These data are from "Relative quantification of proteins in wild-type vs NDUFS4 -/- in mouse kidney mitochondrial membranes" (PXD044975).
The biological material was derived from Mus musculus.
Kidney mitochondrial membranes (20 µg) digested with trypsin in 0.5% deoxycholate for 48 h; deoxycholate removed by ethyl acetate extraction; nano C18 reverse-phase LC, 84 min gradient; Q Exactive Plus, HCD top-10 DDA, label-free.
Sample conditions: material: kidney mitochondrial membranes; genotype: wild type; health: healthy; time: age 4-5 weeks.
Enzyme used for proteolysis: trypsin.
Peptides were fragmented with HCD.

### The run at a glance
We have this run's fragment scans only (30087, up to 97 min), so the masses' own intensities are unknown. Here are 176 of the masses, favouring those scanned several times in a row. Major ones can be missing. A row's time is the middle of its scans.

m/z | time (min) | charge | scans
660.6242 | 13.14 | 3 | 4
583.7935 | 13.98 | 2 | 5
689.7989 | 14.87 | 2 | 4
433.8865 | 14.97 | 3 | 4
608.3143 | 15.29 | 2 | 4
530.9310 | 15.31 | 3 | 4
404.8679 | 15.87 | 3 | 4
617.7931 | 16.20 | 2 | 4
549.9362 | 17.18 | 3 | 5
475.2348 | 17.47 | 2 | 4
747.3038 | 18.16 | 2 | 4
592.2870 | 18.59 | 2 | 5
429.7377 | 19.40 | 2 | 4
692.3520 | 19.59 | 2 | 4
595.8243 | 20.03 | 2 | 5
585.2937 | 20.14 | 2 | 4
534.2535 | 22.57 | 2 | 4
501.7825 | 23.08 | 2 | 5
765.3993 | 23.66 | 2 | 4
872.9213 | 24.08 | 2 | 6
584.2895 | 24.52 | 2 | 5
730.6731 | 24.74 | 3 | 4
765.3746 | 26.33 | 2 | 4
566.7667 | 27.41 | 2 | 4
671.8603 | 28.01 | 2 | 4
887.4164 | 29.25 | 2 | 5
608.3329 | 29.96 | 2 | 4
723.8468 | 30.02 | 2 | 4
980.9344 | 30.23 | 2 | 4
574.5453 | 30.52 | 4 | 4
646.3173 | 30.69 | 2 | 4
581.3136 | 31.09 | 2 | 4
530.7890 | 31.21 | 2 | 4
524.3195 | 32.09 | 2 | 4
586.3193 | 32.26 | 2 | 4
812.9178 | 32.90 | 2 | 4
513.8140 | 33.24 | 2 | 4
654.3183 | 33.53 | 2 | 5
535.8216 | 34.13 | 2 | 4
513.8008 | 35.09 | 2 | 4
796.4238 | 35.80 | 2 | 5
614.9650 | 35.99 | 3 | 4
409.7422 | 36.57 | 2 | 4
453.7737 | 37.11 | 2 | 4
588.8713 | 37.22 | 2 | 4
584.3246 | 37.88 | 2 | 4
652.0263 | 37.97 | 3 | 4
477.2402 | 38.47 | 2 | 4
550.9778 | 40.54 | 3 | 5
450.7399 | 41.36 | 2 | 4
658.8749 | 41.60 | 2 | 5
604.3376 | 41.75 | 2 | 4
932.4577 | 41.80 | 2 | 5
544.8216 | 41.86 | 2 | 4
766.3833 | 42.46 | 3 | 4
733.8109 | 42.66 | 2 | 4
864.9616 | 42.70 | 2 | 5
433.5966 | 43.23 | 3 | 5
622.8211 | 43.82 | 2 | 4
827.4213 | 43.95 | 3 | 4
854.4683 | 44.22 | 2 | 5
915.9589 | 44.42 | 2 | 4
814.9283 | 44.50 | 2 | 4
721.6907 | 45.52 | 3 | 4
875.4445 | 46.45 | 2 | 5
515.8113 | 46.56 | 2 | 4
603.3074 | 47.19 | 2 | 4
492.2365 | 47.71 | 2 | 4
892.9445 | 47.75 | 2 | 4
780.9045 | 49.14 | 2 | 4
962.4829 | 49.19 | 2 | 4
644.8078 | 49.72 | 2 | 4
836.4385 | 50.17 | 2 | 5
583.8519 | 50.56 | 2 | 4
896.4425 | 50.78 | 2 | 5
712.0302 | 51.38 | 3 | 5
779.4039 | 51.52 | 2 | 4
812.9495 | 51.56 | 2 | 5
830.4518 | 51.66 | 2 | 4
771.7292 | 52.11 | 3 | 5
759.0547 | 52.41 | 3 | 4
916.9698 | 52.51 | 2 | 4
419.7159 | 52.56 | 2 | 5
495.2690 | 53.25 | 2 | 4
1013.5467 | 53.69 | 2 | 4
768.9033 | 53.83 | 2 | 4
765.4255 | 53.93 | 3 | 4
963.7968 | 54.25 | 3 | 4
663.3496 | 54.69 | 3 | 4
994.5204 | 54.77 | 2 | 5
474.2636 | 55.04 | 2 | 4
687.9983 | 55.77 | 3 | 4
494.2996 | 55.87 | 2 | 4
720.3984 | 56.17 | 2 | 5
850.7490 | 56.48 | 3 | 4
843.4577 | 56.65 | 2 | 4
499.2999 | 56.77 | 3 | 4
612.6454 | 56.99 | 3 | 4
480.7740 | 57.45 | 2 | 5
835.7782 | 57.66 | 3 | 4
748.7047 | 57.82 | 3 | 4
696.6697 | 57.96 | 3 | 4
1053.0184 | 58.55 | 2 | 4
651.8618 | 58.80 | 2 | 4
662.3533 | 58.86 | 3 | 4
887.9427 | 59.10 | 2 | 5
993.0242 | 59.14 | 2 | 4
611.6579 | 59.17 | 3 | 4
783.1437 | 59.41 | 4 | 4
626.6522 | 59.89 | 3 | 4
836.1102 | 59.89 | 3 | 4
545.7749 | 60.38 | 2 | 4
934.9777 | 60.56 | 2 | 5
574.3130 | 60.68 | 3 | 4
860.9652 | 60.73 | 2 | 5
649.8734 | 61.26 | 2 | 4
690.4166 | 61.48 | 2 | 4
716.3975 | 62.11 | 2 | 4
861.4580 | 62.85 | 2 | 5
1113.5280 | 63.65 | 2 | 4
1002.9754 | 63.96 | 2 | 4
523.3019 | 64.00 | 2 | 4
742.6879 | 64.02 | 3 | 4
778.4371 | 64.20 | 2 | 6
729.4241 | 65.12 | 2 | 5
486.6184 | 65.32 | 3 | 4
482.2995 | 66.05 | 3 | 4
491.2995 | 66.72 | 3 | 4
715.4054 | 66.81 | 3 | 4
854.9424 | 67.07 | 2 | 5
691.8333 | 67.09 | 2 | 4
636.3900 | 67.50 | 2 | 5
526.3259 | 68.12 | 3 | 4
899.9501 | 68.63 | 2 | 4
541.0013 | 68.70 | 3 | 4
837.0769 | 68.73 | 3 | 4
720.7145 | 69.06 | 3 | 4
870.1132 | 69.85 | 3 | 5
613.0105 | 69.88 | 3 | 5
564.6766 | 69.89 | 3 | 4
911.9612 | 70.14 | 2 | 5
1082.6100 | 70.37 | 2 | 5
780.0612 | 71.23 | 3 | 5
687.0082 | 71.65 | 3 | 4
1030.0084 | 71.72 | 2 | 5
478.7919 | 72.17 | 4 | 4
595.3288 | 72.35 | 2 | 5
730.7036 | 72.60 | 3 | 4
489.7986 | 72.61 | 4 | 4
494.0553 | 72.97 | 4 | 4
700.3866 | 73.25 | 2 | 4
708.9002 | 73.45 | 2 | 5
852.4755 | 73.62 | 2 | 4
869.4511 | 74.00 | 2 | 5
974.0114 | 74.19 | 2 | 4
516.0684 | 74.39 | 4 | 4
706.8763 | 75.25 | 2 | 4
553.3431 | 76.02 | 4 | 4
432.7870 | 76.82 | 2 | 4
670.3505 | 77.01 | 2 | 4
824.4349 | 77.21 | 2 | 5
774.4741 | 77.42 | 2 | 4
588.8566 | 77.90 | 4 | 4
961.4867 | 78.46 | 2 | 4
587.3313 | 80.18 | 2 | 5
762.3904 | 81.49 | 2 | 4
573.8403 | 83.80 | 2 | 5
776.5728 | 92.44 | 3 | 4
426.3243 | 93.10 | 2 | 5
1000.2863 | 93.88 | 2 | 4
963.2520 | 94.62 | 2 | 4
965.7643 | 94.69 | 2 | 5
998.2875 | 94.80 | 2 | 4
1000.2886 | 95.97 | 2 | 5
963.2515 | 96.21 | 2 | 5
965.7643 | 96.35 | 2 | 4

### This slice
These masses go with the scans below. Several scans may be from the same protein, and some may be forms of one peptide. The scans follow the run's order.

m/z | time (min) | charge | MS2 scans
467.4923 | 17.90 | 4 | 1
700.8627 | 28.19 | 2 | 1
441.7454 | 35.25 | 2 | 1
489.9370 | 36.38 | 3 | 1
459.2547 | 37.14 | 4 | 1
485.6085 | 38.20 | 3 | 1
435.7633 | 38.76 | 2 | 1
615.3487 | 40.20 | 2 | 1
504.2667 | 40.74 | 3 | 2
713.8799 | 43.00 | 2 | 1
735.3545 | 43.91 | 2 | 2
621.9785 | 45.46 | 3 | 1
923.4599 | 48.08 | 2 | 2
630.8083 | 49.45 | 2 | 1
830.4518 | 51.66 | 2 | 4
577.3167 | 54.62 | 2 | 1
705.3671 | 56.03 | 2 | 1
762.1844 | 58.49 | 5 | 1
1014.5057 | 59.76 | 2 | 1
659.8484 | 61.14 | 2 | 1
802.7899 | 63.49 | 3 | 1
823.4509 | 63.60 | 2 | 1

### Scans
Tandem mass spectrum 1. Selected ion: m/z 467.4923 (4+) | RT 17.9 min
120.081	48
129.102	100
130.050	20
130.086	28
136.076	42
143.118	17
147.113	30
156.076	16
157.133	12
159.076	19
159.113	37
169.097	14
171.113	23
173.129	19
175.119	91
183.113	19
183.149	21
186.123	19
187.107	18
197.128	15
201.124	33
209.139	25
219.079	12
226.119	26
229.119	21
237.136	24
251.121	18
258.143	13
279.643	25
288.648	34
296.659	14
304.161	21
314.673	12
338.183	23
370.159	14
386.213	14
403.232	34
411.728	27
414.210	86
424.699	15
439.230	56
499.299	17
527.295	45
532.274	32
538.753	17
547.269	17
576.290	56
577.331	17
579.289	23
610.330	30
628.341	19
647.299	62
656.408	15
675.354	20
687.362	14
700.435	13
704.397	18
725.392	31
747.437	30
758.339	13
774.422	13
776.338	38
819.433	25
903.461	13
Annotation:
175.119 y1 +R
338.183 y2 +Y
439.230 y3 +T
576.290 y4 +H
288.648 y4^2
675.354 y5 +V
774.422 y6 +V
903.461 y7 +E
258.143 b2 +KE
547.269 b9^2
279.643 y4-H2O^2
370.159 b3-NH3
424.699 b7-NH3^2
538.753 b9-NH3^2
136.076 imm. Y
Candidate sequences:
#1 KEEIHNNVEVVHTYR, confident

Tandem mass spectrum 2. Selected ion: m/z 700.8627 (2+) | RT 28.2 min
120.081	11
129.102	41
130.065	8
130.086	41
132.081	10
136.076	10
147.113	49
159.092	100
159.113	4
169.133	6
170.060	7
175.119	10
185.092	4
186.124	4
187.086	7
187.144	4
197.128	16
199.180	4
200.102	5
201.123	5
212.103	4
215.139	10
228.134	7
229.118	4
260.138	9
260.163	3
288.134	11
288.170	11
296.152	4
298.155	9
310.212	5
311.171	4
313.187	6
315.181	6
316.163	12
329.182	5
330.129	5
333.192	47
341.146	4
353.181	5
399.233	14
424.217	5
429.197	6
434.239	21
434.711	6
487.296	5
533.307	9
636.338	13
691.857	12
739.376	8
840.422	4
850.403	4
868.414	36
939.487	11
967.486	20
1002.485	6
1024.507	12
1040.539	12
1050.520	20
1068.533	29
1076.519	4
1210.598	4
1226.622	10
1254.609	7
Annotation:
147.113 y1 +K
333.192 y2 +W
434.239 y3 +T
533.307 y4 +V
1002.485 y8
636.338 y10^2 +LR
399.233 b3 +ELR
739.376 b6 +PNE
868.414 b7 +E
434.711 b7^2
967.486 b8 +V
1068.533 b9 +T
1254.609 b10 +W
129.102 y1-H2O
130.086 y1-NH3
315.181 y2-H2O
316.163 y2-NH3
850.403 b7-H2O
1050.520 b9-H2O
215.139 a2
840.422 a7
939.487 a8
1040.539 a9
1226.622 a10
691.857 precursor-H2O^2
201.123 VT internal
212.103 PN internal
229.118 EV internal
260.138 TW-CO internal
288.134 TW internal
341.146 PNE internal
159.092 imm. W
Candidate sequences:
#1 ELRPNEEVTWK, confident

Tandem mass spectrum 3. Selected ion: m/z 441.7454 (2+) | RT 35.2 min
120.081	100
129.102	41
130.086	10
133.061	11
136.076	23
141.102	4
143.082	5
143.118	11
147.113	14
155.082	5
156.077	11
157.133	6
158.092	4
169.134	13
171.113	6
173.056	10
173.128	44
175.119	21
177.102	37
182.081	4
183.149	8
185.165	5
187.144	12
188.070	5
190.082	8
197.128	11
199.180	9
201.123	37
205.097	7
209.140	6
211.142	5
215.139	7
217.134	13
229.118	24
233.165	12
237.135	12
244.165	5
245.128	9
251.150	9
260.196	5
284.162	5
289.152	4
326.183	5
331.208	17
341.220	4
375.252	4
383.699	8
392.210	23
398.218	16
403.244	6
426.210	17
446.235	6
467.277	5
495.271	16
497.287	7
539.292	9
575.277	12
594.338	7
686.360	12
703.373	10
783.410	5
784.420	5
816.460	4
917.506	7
Annotation:
133.061 y1 +N
190.082 y2 +G
289.152 y3 +V
426.210 y4 +H
539.292 y5 +I
686.360 y6 +F
783.410 y7 +P
392.210 y7^2
197.128 b2 +VP
594.338 b5 +FIH
173.056 y2-NH3
205.097 y4-NH3^2
383.699 y7-NH3^2
326.183 b3-H2O
169.134 a2
398.218 FIH internal
495.271 PFIH internal
497.287 FIHV internal
120.081 imm. F
Candidate sequences:
#1 VPFIHVGN, confident

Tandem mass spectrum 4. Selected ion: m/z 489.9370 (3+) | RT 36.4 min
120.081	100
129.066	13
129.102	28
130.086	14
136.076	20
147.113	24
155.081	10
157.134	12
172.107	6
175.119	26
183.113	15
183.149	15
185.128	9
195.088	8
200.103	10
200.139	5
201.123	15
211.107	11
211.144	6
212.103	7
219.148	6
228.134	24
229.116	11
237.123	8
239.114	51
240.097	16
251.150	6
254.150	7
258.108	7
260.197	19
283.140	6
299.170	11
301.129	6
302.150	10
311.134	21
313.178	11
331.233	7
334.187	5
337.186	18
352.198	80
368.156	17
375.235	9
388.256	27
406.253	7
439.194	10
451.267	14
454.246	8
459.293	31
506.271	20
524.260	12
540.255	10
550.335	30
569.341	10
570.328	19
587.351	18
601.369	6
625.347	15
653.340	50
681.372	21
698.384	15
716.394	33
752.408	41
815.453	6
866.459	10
Annotation:
147.113 y1 +K
260.197 y2 +L
331.233 y3 +A
388.256 y4 +G
459.293 y5 +A
587.351 y6 +Q
716.394 y7 +E
239.114 b2 +TH
352.198 b3 +L
506.271 b5 +PG
653.340 b6 +F
752.408 b7 +V
129.102 y1-H2O
130.086 y1-NH3
570.328 y6-NH3
698.384 y7-H2O
334.187 b3-H2O
625.347 a6
129.066 AG internal
155.081 PG internal
157.134 AL-CO internal
172.107 QA-CO internal
183.149 LP-CO internal
185.128 AL internal
200.103 QA internal
201.123 VE-CO internal
211.107 VE-H2O internal
211.144 LP internal
229.116 VE internal
240.097 EQ-H2O internal
251.150 HL internal
258.108 EQ internal
302.150 PGF internal
120.081 imm. F
Candidate sequences:
#1 THLPGFVEQAGALK, confident

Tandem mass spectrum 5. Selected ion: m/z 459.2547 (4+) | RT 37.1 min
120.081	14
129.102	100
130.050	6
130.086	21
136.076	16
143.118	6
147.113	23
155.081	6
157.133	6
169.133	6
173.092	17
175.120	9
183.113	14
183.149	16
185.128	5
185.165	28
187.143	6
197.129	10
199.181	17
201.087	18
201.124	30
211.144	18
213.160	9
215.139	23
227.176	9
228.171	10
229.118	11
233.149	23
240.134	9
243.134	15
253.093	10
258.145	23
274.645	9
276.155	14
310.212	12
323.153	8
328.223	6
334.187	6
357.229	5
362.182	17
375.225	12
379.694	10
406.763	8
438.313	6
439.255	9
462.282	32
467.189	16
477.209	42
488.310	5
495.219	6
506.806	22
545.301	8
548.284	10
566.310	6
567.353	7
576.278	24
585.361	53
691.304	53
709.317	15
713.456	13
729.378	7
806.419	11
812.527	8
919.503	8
Annotation:
147.113 y1 +K
276.155 y2 +E
375.225 y3 +V
488.310 y4 +L
585.361 y5 +P
713.456 y6 +K
357.229 y6^2
812.527 y7 +V
406.763 y7^2
506.806 y9^2 +AE
243.134 b2 +EL
495.219 b4 +HD
709.317 b6 +VD
129.102 y1-H2O
130.086 y1-NH3
258.145 y2-H2O
567.353 y5-H2O
462.282 y8-H2O^2
362.182 b3-H2O
477.209 b4-H2O
576.278 b5-H2O
691.304 b6-H2O
215.139 a2
157.133 LA-CO internal
173.092 AE-CO internal
183.149 PL-CO internal
185.128 LA internal
185.165 LV-CO internal
201.087 AE internal
201.124 DL-CO internal
211.144 PL internal
213.160 LV internal
228.171 VK internal
229.118 DL internal
253.093 HD internal
310.212 PLV internal
439.255 PLVE internal
467.189 HDVD internal
Candidate sequences:
#1 ELHDVDLAEVKPLVEK, confident

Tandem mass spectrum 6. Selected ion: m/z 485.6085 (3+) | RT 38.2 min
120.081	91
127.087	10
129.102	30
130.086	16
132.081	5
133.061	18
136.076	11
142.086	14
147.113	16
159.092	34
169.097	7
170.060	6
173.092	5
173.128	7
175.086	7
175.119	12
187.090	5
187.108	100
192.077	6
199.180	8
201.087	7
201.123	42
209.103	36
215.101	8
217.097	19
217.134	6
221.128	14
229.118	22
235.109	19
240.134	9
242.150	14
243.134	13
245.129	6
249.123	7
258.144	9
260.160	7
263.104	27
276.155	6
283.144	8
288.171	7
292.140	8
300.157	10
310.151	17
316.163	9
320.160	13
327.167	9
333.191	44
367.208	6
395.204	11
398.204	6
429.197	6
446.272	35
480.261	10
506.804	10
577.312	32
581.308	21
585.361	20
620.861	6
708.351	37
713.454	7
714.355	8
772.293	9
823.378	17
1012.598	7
Compared with scan 5, this peptide measures about 379.19 Da lighter. The peaks in common include scan 5's y1, y2, y5, y6 and y9^2.
Annotation:
147.113 y1 +K
276.155 y2 +E
585.361 y5 +PLV
713.454 y6 +K
1012.598 y9 +AEV
506.804 y9^2
620.861 y11^2 +DL
215.101 b2 +DV
129.102 y1-H2O
130.086 y1-NH3
258.144 y2-H2O
187.108 a2
Candidate sequences:
#1 DVDLAEVKPLVEK, fairly confident

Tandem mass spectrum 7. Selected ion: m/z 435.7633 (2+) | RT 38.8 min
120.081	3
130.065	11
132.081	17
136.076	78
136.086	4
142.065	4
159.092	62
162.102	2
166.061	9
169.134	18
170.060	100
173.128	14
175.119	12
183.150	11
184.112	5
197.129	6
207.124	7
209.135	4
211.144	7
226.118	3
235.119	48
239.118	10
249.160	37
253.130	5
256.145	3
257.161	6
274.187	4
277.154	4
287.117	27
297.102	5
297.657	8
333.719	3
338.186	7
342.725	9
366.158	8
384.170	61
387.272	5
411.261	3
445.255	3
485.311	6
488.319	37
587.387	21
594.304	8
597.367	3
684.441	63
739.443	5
Annotation:
175.119 y1 +R
274.187 y2 +V
387.272 y3 +L
488.319 y4 +T
587.387 y5 +V
684.441 y6 +P
342.725 y6^2
257.161 y2-NH3
333.719 y6-H2O^2
256.145 a2
411.261 PVTL internal
159.092 imm. W
Candidate sequences:
#1 WPVTLVR, confident

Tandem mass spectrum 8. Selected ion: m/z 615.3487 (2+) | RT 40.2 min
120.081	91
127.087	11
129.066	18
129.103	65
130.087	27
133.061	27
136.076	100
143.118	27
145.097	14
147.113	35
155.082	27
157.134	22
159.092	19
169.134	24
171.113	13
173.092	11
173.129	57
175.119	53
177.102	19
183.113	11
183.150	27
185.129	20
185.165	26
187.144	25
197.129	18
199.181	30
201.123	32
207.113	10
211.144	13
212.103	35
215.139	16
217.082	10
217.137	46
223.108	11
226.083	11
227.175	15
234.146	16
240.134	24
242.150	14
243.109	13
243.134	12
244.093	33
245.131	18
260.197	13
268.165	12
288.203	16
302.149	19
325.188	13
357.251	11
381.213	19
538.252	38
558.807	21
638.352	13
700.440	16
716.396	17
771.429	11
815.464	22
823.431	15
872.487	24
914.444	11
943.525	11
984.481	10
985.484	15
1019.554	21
Compared with scan 4, the neutral mass is about 238.11 Da lighter. The peaks in common include scan 4's y1, y2 and y7. Moved by the same mass: that scan's b5 to 268.165 (b3 here).
Annotation:
147.113 y1 +K
260.197 y2 +L
716.396 y7
815.464 y8 +V
1019.554 y10 +GF
558.807 y11^2 +P
211.144 b2 +LP
268.165 b3 +G
129.103 y1-H2O
130.087 y1-NH3
183.150 a2
120.081 imm. F
Candidate sequences:
#1 LPGFVEQAGALK, confident

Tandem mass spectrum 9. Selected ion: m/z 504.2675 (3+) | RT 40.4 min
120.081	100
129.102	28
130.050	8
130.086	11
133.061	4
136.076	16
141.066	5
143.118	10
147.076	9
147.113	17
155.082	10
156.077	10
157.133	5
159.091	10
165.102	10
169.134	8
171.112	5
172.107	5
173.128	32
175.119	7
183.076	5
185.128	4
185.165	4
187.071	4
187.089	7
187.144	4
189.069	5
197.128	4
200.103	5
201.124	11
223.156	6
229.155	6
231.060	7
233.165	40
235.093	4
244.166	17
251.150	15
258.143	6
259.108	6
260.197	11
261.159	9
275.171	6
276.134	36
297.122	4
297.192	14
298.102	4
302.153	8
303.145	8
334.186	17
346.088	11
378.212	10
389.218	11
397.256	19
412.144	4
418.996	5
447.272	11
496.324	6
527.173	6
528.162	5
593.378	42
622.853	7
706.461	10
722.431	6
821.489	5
Annotation:
147.113 y1 +K
260.197 y2 +L
397.256 y3 +H
496.324 y4 +V
593.378 y5 +P
297.192 y5^2
706.461 y6 +L
821.489 y7 +D
261.159 b2 +LF
389.218 b3 +Q
129.102 y1-H2O
130.086 y1-NH3
233.165 a2
334.186 PVH internal
346.088 DN(deam)D internal
447.272 LPVH internal
120.081 imm. F
Candidate sequences:
#1 LFQADN(deam)DLPVHLK, fairly confident

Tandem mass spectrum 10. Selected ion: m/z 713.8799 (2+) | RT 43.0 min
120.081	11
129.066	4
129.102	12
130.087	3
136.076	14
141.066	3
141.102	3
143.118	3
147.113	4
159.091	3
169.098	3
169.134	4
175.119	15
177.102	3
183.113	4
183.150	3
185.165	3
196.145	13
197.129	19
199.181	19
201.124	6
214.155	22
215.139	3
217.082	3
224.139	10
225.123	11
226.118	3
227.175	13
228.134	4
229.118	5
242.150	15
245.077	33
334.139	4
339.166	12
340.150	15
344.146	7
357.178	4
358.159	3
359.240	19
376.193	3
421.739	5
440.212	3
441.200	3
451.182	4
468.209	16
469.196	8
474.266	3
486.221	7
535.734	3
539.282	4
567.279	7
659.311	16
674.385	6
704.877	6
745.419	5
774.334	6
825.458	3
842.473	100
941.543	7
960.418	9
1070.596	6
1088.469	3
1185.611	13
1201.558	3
Annotation:
175.119 y1 +R
359.240 y3 +AL
474.266 y4 +D
674.385 y6 +SI
745.419 y7 +A
842.473 y8 +P
421.739 y8^2
941.543 y9 +V
1185.611 y11 +DE
242.150 b2 +QL
357.178 b3 +D
486.221 b4 +E
224.139 b2-H2O
225.123 b2-NH3
339.166 b3-H2O
340.150 b3-NH3
468.209 b4-H2O
469.196 b4-NH3
567.279 b5-H2O
214.155 a2
704.877 precursor-H2O^2
141.102 PA-CO internal
169.098 PA internal
169.134 VP-CO internal
183.113 SI-H2O internal
197.129 VP internal
201.124 SI internal
217.082 DE-CO internal
229.118 LD internal
245.077 DE internal
344.146 DEV internal
358.159 LDE internal
441.200 DEVP internal
Candidate sequences:
#1 QLDEVPASIDALR, confident

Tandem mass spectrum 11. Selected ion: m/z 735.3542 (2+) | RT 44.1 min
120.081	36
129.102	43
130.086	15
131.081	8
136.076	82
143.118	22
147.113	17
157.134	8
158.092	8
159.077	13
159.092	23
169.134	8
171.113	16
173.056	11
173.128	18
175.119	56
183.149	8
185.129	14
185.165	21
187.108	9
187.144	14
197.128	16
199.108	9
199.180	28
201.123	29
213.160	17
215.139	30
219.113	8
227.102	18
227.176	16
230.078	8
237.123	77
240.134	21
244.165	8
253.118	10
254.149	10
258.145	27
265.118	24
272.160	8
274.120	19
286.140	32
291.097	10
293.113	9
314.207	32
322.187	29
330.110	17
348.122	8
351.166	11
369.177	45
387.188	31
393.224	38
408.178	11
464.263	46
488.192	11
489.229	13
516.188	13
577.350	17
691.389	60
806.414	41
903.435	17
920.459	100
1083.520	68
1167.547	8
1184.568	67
Annotation:
175.119 y1 +R
322.187 y2 +F
393.224 y3 +A
464.263 y4 +A
577.350 y5 +L
691.389 y6 +N
806.414 y7 +D
920.459 y8 +N
1083.520 y9 +Y
1184.568 y10 +T
173.056 b2 +DG
286.140 b3 +I
387.188 b4 +T
158.092 y1-NH3
903.435 y8-NH3
1167.547 y10-NH3
369.177 b4-H2O
258.145 a3
143.118 GI-CO internal
157.134 LA-CO internal
171.113 GI internal
185.129 LA internal
187.144 IT-CO internal
197.128 IT-H2O internal
215.139 IT internal
219.113 AF internal
230.078 ND internal
237.123 TY-CO internal
254.149 GIT-H2O internal
265.118 TY internal
272.160 GIT internal
120.081 imm. F
136.076 imm. Y
Candidate sequences:
#1 DGITYNDNLAAFR, confident

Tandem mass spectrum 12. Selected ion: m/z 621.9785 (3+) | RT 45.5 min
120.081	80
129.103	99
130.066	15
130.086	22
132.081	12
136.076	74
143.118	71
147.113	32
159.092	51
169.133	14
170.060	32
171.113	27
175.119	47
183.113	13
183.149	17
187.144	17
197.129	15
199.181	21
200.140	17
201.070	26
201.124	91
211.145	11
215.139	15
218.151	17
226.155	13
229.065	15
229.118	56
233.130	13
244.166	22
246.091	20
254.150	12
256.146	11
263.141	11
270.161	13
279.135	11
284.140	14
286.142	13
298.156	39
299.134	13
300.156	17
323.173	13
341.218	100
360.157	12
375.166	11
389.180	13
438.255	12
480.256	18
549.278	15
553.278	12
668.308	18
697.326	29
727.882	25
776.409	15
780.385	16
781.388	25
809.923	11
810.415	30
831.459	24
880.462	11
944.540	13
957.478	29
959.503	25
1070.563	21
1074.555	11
Annotation:
175.119 y1 +R
697.326 y6
810.415 y7 +I
957.478 y8 +F
1070.563 y9 +L
809.923 y14^2
246.091 b2 +MN
229.065 b2-NH3
299.134 NPS internal
549.278 PSNLH internal
120.081 imm. F
136.076 imm. Y
Candidate sequences:
#1 MNPSNLHLFISAYNSR, fairly confident

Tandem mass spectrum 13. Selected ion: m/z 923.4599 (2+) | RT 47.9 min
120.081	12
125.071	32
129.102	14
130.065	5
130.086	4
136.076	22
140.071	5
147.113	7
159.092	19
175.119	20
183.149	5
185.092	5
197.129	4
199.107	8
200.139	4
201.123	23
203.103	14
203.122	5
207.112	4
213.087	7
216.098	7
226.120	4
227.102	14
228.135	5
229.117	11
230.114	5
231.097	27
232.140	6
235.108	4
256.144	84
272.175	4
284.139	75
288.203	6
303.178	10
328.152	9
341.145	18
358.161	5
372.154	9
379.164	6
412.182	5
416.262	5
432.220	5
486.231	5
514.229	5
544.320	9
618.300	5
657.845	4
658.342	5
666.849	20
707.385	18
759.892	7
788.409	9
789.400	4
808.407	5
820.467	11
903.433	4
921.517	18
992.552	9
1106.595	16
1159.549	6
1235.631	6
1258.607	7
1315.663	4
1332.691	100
Annotation:
175.119 y1 +R
288.203 y2 +L
416.262 y3 +Q
544.320 y4 +Q
707.385 y5 +Y
820.467 y6 +L
921.517 y7 +T
992.552 y8 +A
1106.595 y9 +N
1235.631 y10 +E
1332.691 y11 +P
666.849 y11^2
759.892 y12^2 +W
808.407 y13^2 +P
231.097 b2 +TE
328.152 b3 +P
514.229 b4 +W
1315.663 y11-NH3
657.845 y11-H2O^2
658.342 y11-NH3^2
213.087 b2-H2O
203.103 a2
486.231 a4
199.107 EP-CO internal
227.102 EP internal
256.144 PW-CO internal
284.139 PW internal
341.145 PEN internal
412.182 PENA internal
136.076 imm. Y
159.092 imm. W
Candidate sequences:
#1 TEPWPENATLYQQLR, confident

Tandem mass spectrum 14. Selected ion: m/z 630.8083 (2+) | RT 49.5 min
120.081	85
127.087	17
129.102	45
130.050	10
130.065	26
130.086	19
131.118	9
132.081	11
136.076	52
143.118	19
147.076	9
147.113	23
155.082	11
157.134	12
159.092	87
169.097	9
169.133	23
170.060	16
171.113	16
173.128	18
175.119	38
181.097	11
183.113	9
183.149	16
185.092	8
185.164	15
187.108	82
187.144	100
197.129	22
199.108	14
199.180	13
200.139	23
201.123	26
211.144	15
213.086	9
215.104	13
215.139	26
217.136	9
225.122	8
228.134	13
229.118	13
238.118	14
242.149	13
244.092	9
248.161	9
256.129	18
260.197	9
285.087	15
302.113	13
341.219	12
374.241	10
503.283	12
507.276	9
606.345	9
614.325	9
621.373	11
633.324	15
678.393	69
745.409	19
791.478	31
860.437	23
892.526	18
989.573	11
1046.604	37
Annotation:
147.113 y1 +K
260.197 y2 +L
374.241 y3 +N
503.283 y4 +E
745.409 y6 +IE
860.437 y7 +D
215.104 b2 +DV
129.102 y1-H2O
130.086 y1-NH3
187.108 a2
159.092 imm. W
Candidate sequences:
#1 DVWDIEENLK, confident

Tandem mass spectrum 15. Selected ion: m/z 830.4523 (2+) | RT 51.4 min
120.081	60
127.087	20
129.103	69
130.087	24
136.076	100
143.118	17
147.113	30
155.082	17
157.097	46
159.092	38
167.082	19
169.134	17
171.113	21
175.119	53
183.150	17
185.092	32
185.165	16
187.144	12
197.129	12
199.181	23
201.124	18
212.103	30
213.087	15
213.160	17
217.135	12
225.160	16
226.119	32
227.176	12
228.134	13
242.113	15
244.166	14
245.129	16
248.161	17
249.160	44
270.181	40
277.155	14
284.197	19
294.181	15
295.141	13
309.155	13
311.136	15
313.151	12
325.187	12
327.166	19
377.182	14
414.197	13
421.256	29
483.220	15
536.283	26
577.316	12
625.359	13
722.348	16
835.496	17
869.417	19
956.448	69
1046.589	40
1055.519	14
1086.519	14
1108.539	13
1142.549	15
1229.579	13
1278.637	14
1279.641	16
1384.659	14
Annotation:
147.113 y1 +K
248.161 y2 +T
625.359 y5 +TYL
835.496 y7 +PI
1046.589 y9 +PN
185.092 b2 +SP
313.151 b3 +Q
414.197 b4 +T
129.103 y1-H2O
130.087 y1-NH3
167.082 b2-H2O
295.141 b3-H2O
483.220 b5-H2O
157.097 a2
309.155 PNP internal
325.187 LPN internal
327.166 PQT internal
136.076 imm. Y
Candidate sequences:
#1 SPQTSLPNPITYLTK, confident

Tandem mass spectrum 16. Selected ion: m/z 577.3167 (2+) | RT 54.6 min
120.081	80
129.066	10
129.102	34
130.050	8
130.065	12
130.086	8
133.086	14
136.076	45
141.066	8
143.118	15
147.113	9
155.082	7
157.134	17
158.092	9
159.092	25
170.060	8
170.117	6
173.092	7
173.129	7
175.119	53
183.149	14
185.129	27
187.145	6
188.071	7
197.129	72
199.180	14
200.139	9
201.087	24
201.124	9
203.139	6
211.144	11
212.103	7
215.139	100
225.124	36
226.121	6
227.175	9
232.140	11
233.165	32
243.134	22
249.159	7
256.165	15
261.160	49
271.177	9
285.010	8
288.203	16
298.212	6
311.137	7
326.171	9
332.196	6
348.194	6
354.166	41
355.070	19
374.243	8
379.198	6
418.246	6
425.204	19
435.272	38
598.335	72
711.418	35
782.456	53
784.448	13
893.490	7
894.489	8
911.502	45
Annotation:
175.119 y1 +R
288.203 y2 +L
435.272 y3 +F
598.335 y4 +Y
711.418 y5 +L
782.456 y6 +A
911.502 y7 +E
243.134 b2 +EL
158.092 y1-NH3
271.177 y2-NH3
418.246 y3-NH3
893.490 y7-H2O
225.124 b2-H2O
354.166 b3-H2O
425.204 b4-H2O
215.139 a2
157.134 AL-CO internal
173.092 EA-CO internal
185.129 AL internal
201.087 EA internal
233.165 FL-CO internal
261.160 FL internal
311.137 YF internal
348.194 ALY internal
120.081 imm. F
136.076 imm. Y
894.489 y7-H2O iso1
Candidate sequences:
#1 ELEALYFLR, confident

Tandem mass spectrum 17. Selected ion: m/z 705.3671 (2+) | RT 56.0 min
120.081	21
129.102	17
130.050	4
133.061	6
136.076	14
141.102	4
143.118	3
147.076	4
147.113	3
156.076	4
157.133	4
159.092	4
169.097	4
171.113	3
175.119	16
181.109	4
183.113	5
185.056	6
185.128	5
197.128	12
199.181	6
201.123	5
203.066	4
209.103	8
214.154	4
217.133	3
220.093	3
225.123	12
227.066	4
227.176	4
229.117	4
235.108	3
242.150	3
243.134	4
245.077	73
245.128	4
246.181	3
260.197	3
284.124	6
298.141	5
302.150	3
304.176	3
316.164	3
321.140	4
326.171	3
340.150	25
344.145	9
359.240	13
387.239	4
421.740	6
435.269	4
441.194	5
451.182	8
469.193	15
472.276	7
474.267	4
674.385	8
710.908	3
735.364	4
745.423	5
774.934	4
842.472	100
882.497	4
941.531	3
Relative to scan 10, this peptide measures about 17.03 Da lighter. The peaks in common include scan 10's y1, y3, y4, y6, y7, y8 and y8^2. Moved by the same mass: that scan's b2 to 225.123, b3 to 340.150, b4 to 469.193.
Annotation:
175.119 y1 +R
359.240 y3 +AL
474.267 y4 +D
674.385 y6 +SI
745.423 y7 +A
842.472 y8 +P
421.740 y8^2
225.123 b2 +(pyro)-QL
340.150 b3 +D
469.193 b4 +E
451.182 b4-H2O
197.128 a2
141.102 PA-CO internal
157.133 AL-CO internal
169.097 PA internal
183.113 SI-H2O internal
185.128 AL internal
201.123 SI internal
227.066 DE-H2O internal
229.117 LD internal
245.077 DE internal
326.171 EVP internal
344.145 DEV internal
Candidate sequences:
#1 (pyro)-QLDEVPASIDALR, confident

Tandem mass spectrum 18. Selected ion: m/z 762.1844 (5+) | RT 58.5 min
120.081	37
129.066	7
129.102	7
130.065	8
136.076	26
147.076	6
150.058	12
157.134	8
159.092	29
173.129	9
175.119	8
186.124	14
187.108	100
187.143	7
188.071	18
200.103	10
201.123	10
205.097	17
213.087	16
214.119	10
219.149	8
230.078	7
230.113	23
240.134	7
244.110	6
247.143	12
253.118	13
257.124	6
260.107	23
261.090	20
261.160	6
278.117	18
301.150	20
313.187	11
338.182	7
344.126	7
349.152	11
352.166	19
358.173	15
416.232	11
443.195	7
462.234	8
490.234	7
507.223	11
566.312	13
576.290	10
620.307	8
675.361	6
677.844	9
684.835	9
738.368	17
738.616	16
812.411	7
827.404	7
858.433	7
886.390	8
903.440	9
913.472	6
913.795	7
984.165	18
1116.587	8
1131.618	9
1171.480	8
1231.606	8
Relative to scan 1, the neutral mass is about 1939.95 Da heavier. Shared peaks include that scan's y1, y2, y4 and y5.
Annotation:
175.119 y1 +R
338.182 y2 +Y
576.290 y4 +HT
675.361 y5 +V
1116.587 y9
1231.606 y10 +N(deam)
684.835 y11^2 +H
913.472 y23^3
984.165 y25^3 +PD
201.123 b2 +IS
240.134 b3-H2O
173.129 a2
301.150 TQA internal
313.187 QAL internal
344.126 PDM internal
443.195 PDMV internal
462.234 FGKE internal
120.081 imm. F
136.076 imm. Y
159.092 imm. W
Candidate sequences:
#1 ISGWTQALPDMVVSHLFGKEEIHN(deam)NVEVVHTYR, fairly confident
#2 ISGWTQALPDMVVSHLFGKEEIHNN(deam)VEVVHTYR, doubtful
Same sequence; the site is what is uncertain.

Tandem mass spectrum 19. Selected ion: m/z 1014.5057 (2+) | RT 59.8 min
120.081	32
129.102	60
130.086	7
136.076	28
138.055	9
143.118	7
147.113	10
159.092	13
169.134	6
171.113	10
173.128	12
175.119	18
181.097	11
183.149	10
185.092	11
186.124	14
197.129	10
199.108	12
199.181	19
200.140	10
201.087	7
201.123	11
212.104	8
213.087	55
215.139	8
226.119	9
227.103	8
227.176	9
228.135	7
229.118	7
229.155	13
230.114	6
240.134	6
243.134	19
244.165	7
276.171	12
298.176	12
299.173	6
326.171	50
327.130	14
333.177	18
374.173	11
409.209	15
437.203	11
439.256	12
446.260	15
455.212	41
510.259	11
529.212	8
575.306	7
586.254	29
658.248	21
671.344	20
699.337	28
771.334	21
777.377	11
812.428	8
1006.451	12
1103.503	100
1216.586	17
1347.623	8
Annotation:
147.113 y1 +K
333.177 y3 +GE
446.260 y4 +I
575.306 y5 +E
777.377 y7 +MA
1006.451 y10 +GGD
1103.503 y11 +P
1216.586 y12 +L
1347.623 y13 +M
227.176 b2 +LL
439.256 b4 +PD
812.428 b7 +LEM
129.102 y1-H2O
130.086 y1-NH3
199.181 a2
212.104 PGG internal
326.171 LPD internal
327.130 PGGD internal
374.173 LEM internal
455.212 PDLE internal
529.212 PGGDMA internal
586.254 PDLEM internal
699.337 PDLEML internal
Candidate sequences:
#1 LLPDLEMLPGGDMAEIGEK, confident

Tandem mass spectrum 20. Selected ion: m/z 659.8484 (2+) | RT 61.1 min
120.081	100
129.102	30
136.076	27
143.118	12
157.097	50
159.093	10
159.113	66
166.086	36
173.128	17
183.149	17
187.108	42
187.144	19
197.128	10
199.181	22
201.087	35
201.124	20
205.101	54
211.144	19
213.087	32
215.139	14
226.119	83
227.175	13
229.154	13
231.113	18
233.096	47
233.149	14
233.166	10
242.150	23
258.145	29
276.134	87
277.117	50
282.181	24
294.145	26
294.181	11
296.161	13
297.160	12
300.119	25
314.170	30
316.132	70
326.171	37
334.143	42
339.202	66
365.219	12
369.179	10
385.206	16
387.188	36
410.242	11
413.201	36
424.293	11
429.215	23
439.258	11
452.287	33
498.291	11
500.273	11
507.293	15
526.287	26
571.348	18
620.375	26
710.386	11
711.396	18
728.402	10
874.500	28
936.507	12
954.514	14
Annotation:
166.086 y1 +F
294.145 y2 +Q
187.108 b2 +SV
258.145 b3 +A
387.188 b4 +E
500.273 b5 +I
276.134 y2-H2O
277.117 y2-NH3
369.179 b4-H2O
159.113 a2
296.161 AEI-H2O internal
300.119 SPD internal
314.170 AEI internal
326.171 PDL internal
413.201 ISPD internal
439.258 PDLI internal
120.081 imm. F
Candidate sequences:
#1 SVAEISPDLIQF, confident

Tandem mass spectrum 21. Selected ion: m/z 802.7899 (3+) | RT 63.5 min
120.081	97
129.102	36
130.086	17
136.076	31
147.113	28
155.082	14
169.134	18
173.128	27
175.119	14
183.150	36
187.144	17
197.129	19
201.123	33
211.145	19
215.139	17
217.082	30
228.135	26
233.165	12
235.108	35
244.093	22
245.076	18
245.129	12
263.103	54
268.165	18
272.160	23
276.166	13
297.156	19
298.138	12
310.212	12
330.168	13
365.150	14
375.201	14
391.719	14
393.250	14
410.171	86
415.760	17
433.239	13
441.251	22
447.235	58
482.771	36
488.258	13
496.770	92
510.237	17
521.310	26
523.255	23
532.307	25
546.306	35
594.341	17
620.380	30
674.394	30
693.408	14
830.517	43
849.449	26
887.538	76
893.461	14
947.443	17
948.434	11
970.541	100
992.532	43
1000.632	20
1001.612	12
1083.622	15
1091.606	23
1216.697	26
Annotation:
147.113 y1 +K
393.250 y3 +FV
521.310 y4 +Q
620.380 y5 +V
830.517 y7 +PI
415.760 y7^2
887.538 y8 +G
1000.632 y9 +L
1216.697 y11 +SE
197.129 b2 +VP
594.341 b5 +FIH
693.408 b6 +V
992.532 b9 +GNQ
496.770 b9^2
1091.606 b10 +V
546.306 b10^2
129.102 y1-H2O
130.086 y1-NH3
488.258 b9-NH3^2
169.134 a2
268.165 LGP internal
310.212 PIV internal
330.168 SEL internal
375.201 VQF internal
120.081 imm. F
Candidate sequences:
#1 VPFIHVGNQVVSELGPIVQFVK, confident

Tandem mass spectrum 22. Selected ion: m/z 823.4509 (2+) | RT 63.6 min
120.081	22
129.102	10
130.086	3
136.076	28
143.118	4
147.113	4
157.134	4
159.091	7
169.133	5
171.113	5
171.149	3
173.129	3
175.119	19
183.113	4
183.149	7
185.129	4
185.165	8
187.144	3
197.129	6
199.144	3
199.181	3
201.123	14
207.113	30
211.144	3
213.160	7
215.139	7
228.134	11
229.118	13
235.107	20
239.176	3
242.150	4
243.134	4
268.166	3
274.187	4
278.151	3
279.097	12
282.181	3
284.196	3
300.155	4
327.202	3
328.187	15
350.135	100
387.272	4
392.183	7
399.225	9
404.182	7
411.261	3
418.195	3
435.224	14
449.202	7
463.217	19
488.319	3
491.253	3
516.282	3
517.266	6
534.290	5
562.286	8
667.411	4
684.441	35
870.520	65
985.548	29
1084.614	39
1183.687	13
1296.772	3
Against scan 7, the neutral mass is about 775.38 Da heavier. The peaks in common include scan 7's y1, y2, y3, y4 and y6.
Annotation:
175.119 y1 +R
274.187 y2 +V
387.272 y3 +L
488.319 y4 +T
684.441 y6 +PV
870.520 y7 +W
985.548 y8 +D
1084.614 y9 +V
1183.687 y10 +V
1296.772 y11 +L
235.107 b2 +AY
350.135 b3 +D
463.217 b4 +L
562.286 b5 +V
667.411 y6-NH3
207.113 a2
435.224 a4
534.290 a5
169.133 PV-CO internal
171.149 VV-CO internal
173.129 VT-CO internal
183.113 VT-H2O internal
185.165 LV-CO internal
187.144 TL-CO internal
197.129 PV internal
199.144 VV internal
201.123 VT internal
213.160 LV internal
215.139 TL internal
229.118 DL internal
279.097 YD internal
328.187 DLV internal
392.183 YDL internal
411.261 PVTL internal
491.253 YDLV internal
136.076 imm. Y
159.091 imm. W
Candidate sequences:
#1 AYDLVVDWPVTLVR, confident

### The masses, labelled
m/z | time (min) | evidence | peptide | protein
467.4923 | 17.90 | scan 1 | KEEIHNNVEVVHTYR | Ndrg1
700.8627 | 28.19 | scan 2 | ELRPNEEVTWK | Ndufb1
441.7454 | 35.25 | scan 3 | VPFIHVGN | Mtx2
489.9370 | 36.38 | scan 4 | THLPGFVEQAGALK | Prdx5
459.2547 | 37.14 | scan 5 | ELHDVDLAEVKPLVEK | Ndrg1
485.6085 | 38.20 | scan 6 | DVDLAEVKPLVEK | Ndrg1
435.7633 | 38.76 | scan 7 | WPVTLVR | Ndufb10
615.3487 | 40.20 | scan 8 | LPGFVEQAGALK | Prdx5
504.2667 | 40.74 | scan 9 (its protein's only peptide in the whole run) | LFQADN(deam)DLPVHLK | Cox7a1 (rests on one peptide)
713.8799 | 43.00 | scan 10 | QLDEVPASIDALR | Hao2
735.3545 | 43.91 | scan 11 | DGITYNDNLAAFR | Hao2
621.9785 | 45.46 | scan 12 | MNPSNLHLFISAYNSR | Ndrg1
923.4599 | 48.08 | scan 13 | TEPWPENATLYQQLR | Mtx2
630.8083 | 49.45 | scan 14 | DVWDIEENLK | Abcc2
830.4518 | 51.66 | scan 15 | SPQTSLPNPITYLTK | Ndufb10
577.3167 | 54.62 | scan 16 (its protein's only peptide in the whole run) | ELEALYFLR | Etfrf1 (rests on one peptide)
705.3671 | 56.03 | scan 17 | (pyro)-QLDEVPASIDALR | Hao2
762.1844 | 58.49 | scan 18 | ISGWTQALPDMVVSHLFGKEEIHN(deam)NVEVVHTYR (site uncertain) | Ndrg1
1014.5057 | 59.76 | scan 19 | LLPDLEMLPGGDMAEIGEK | Abcc2
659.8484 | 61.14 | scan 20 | SVAEISPDLIQF | Hao2
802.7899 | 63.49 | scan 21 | VPFIHVGNQVVSELGPIVQFVK | Mtx2
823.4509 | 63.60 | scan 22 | AYDLVVDWPVTLVR | Ndufb10

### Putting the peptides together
- Scans 1, 5, 6, 12 and 18: 5 peptides of Protein NDRG1 (Ndrg1, Q62433). These scans cover residues 4-19, 180-212 and 219-234 of its 394 residues.
- Scans 3, 13 and 21: 3 peptides of Metaxin-2 (Mtx2, O88441). These scans cover residues 15-29 and 72-93 of its 263 residues.
- Scans 4 and 8: 2 peptides of Peroxiredoxin-5, mitochondrial (Prdx5, P99029). These scans cover residues 99-112 of its 210 residues.
- Scans 7, 15 and 22: 3 peptides of NADH dehydrogenase [ubiquinone] 1 beta subcomplex subunit 10 (Ndufb10, Q9DCS9). These scans cover residues 21-49 of its 176 residues.
- Scans 10, 11, 17 and 20: 3 peptides of 2-Hydroxyacid oxidase 2 (Hao2, Q9NYQ2). These scans cover residues 31-43, 252-264 and 339-350 of its 353 residues.
- Scans 14 and 19: 2 peptides of ATP-binding cassette sub-family C member 2 (Abcc2, Q8VI47). These scans cover residues 224-233 and 737-755 of its 1543 residues.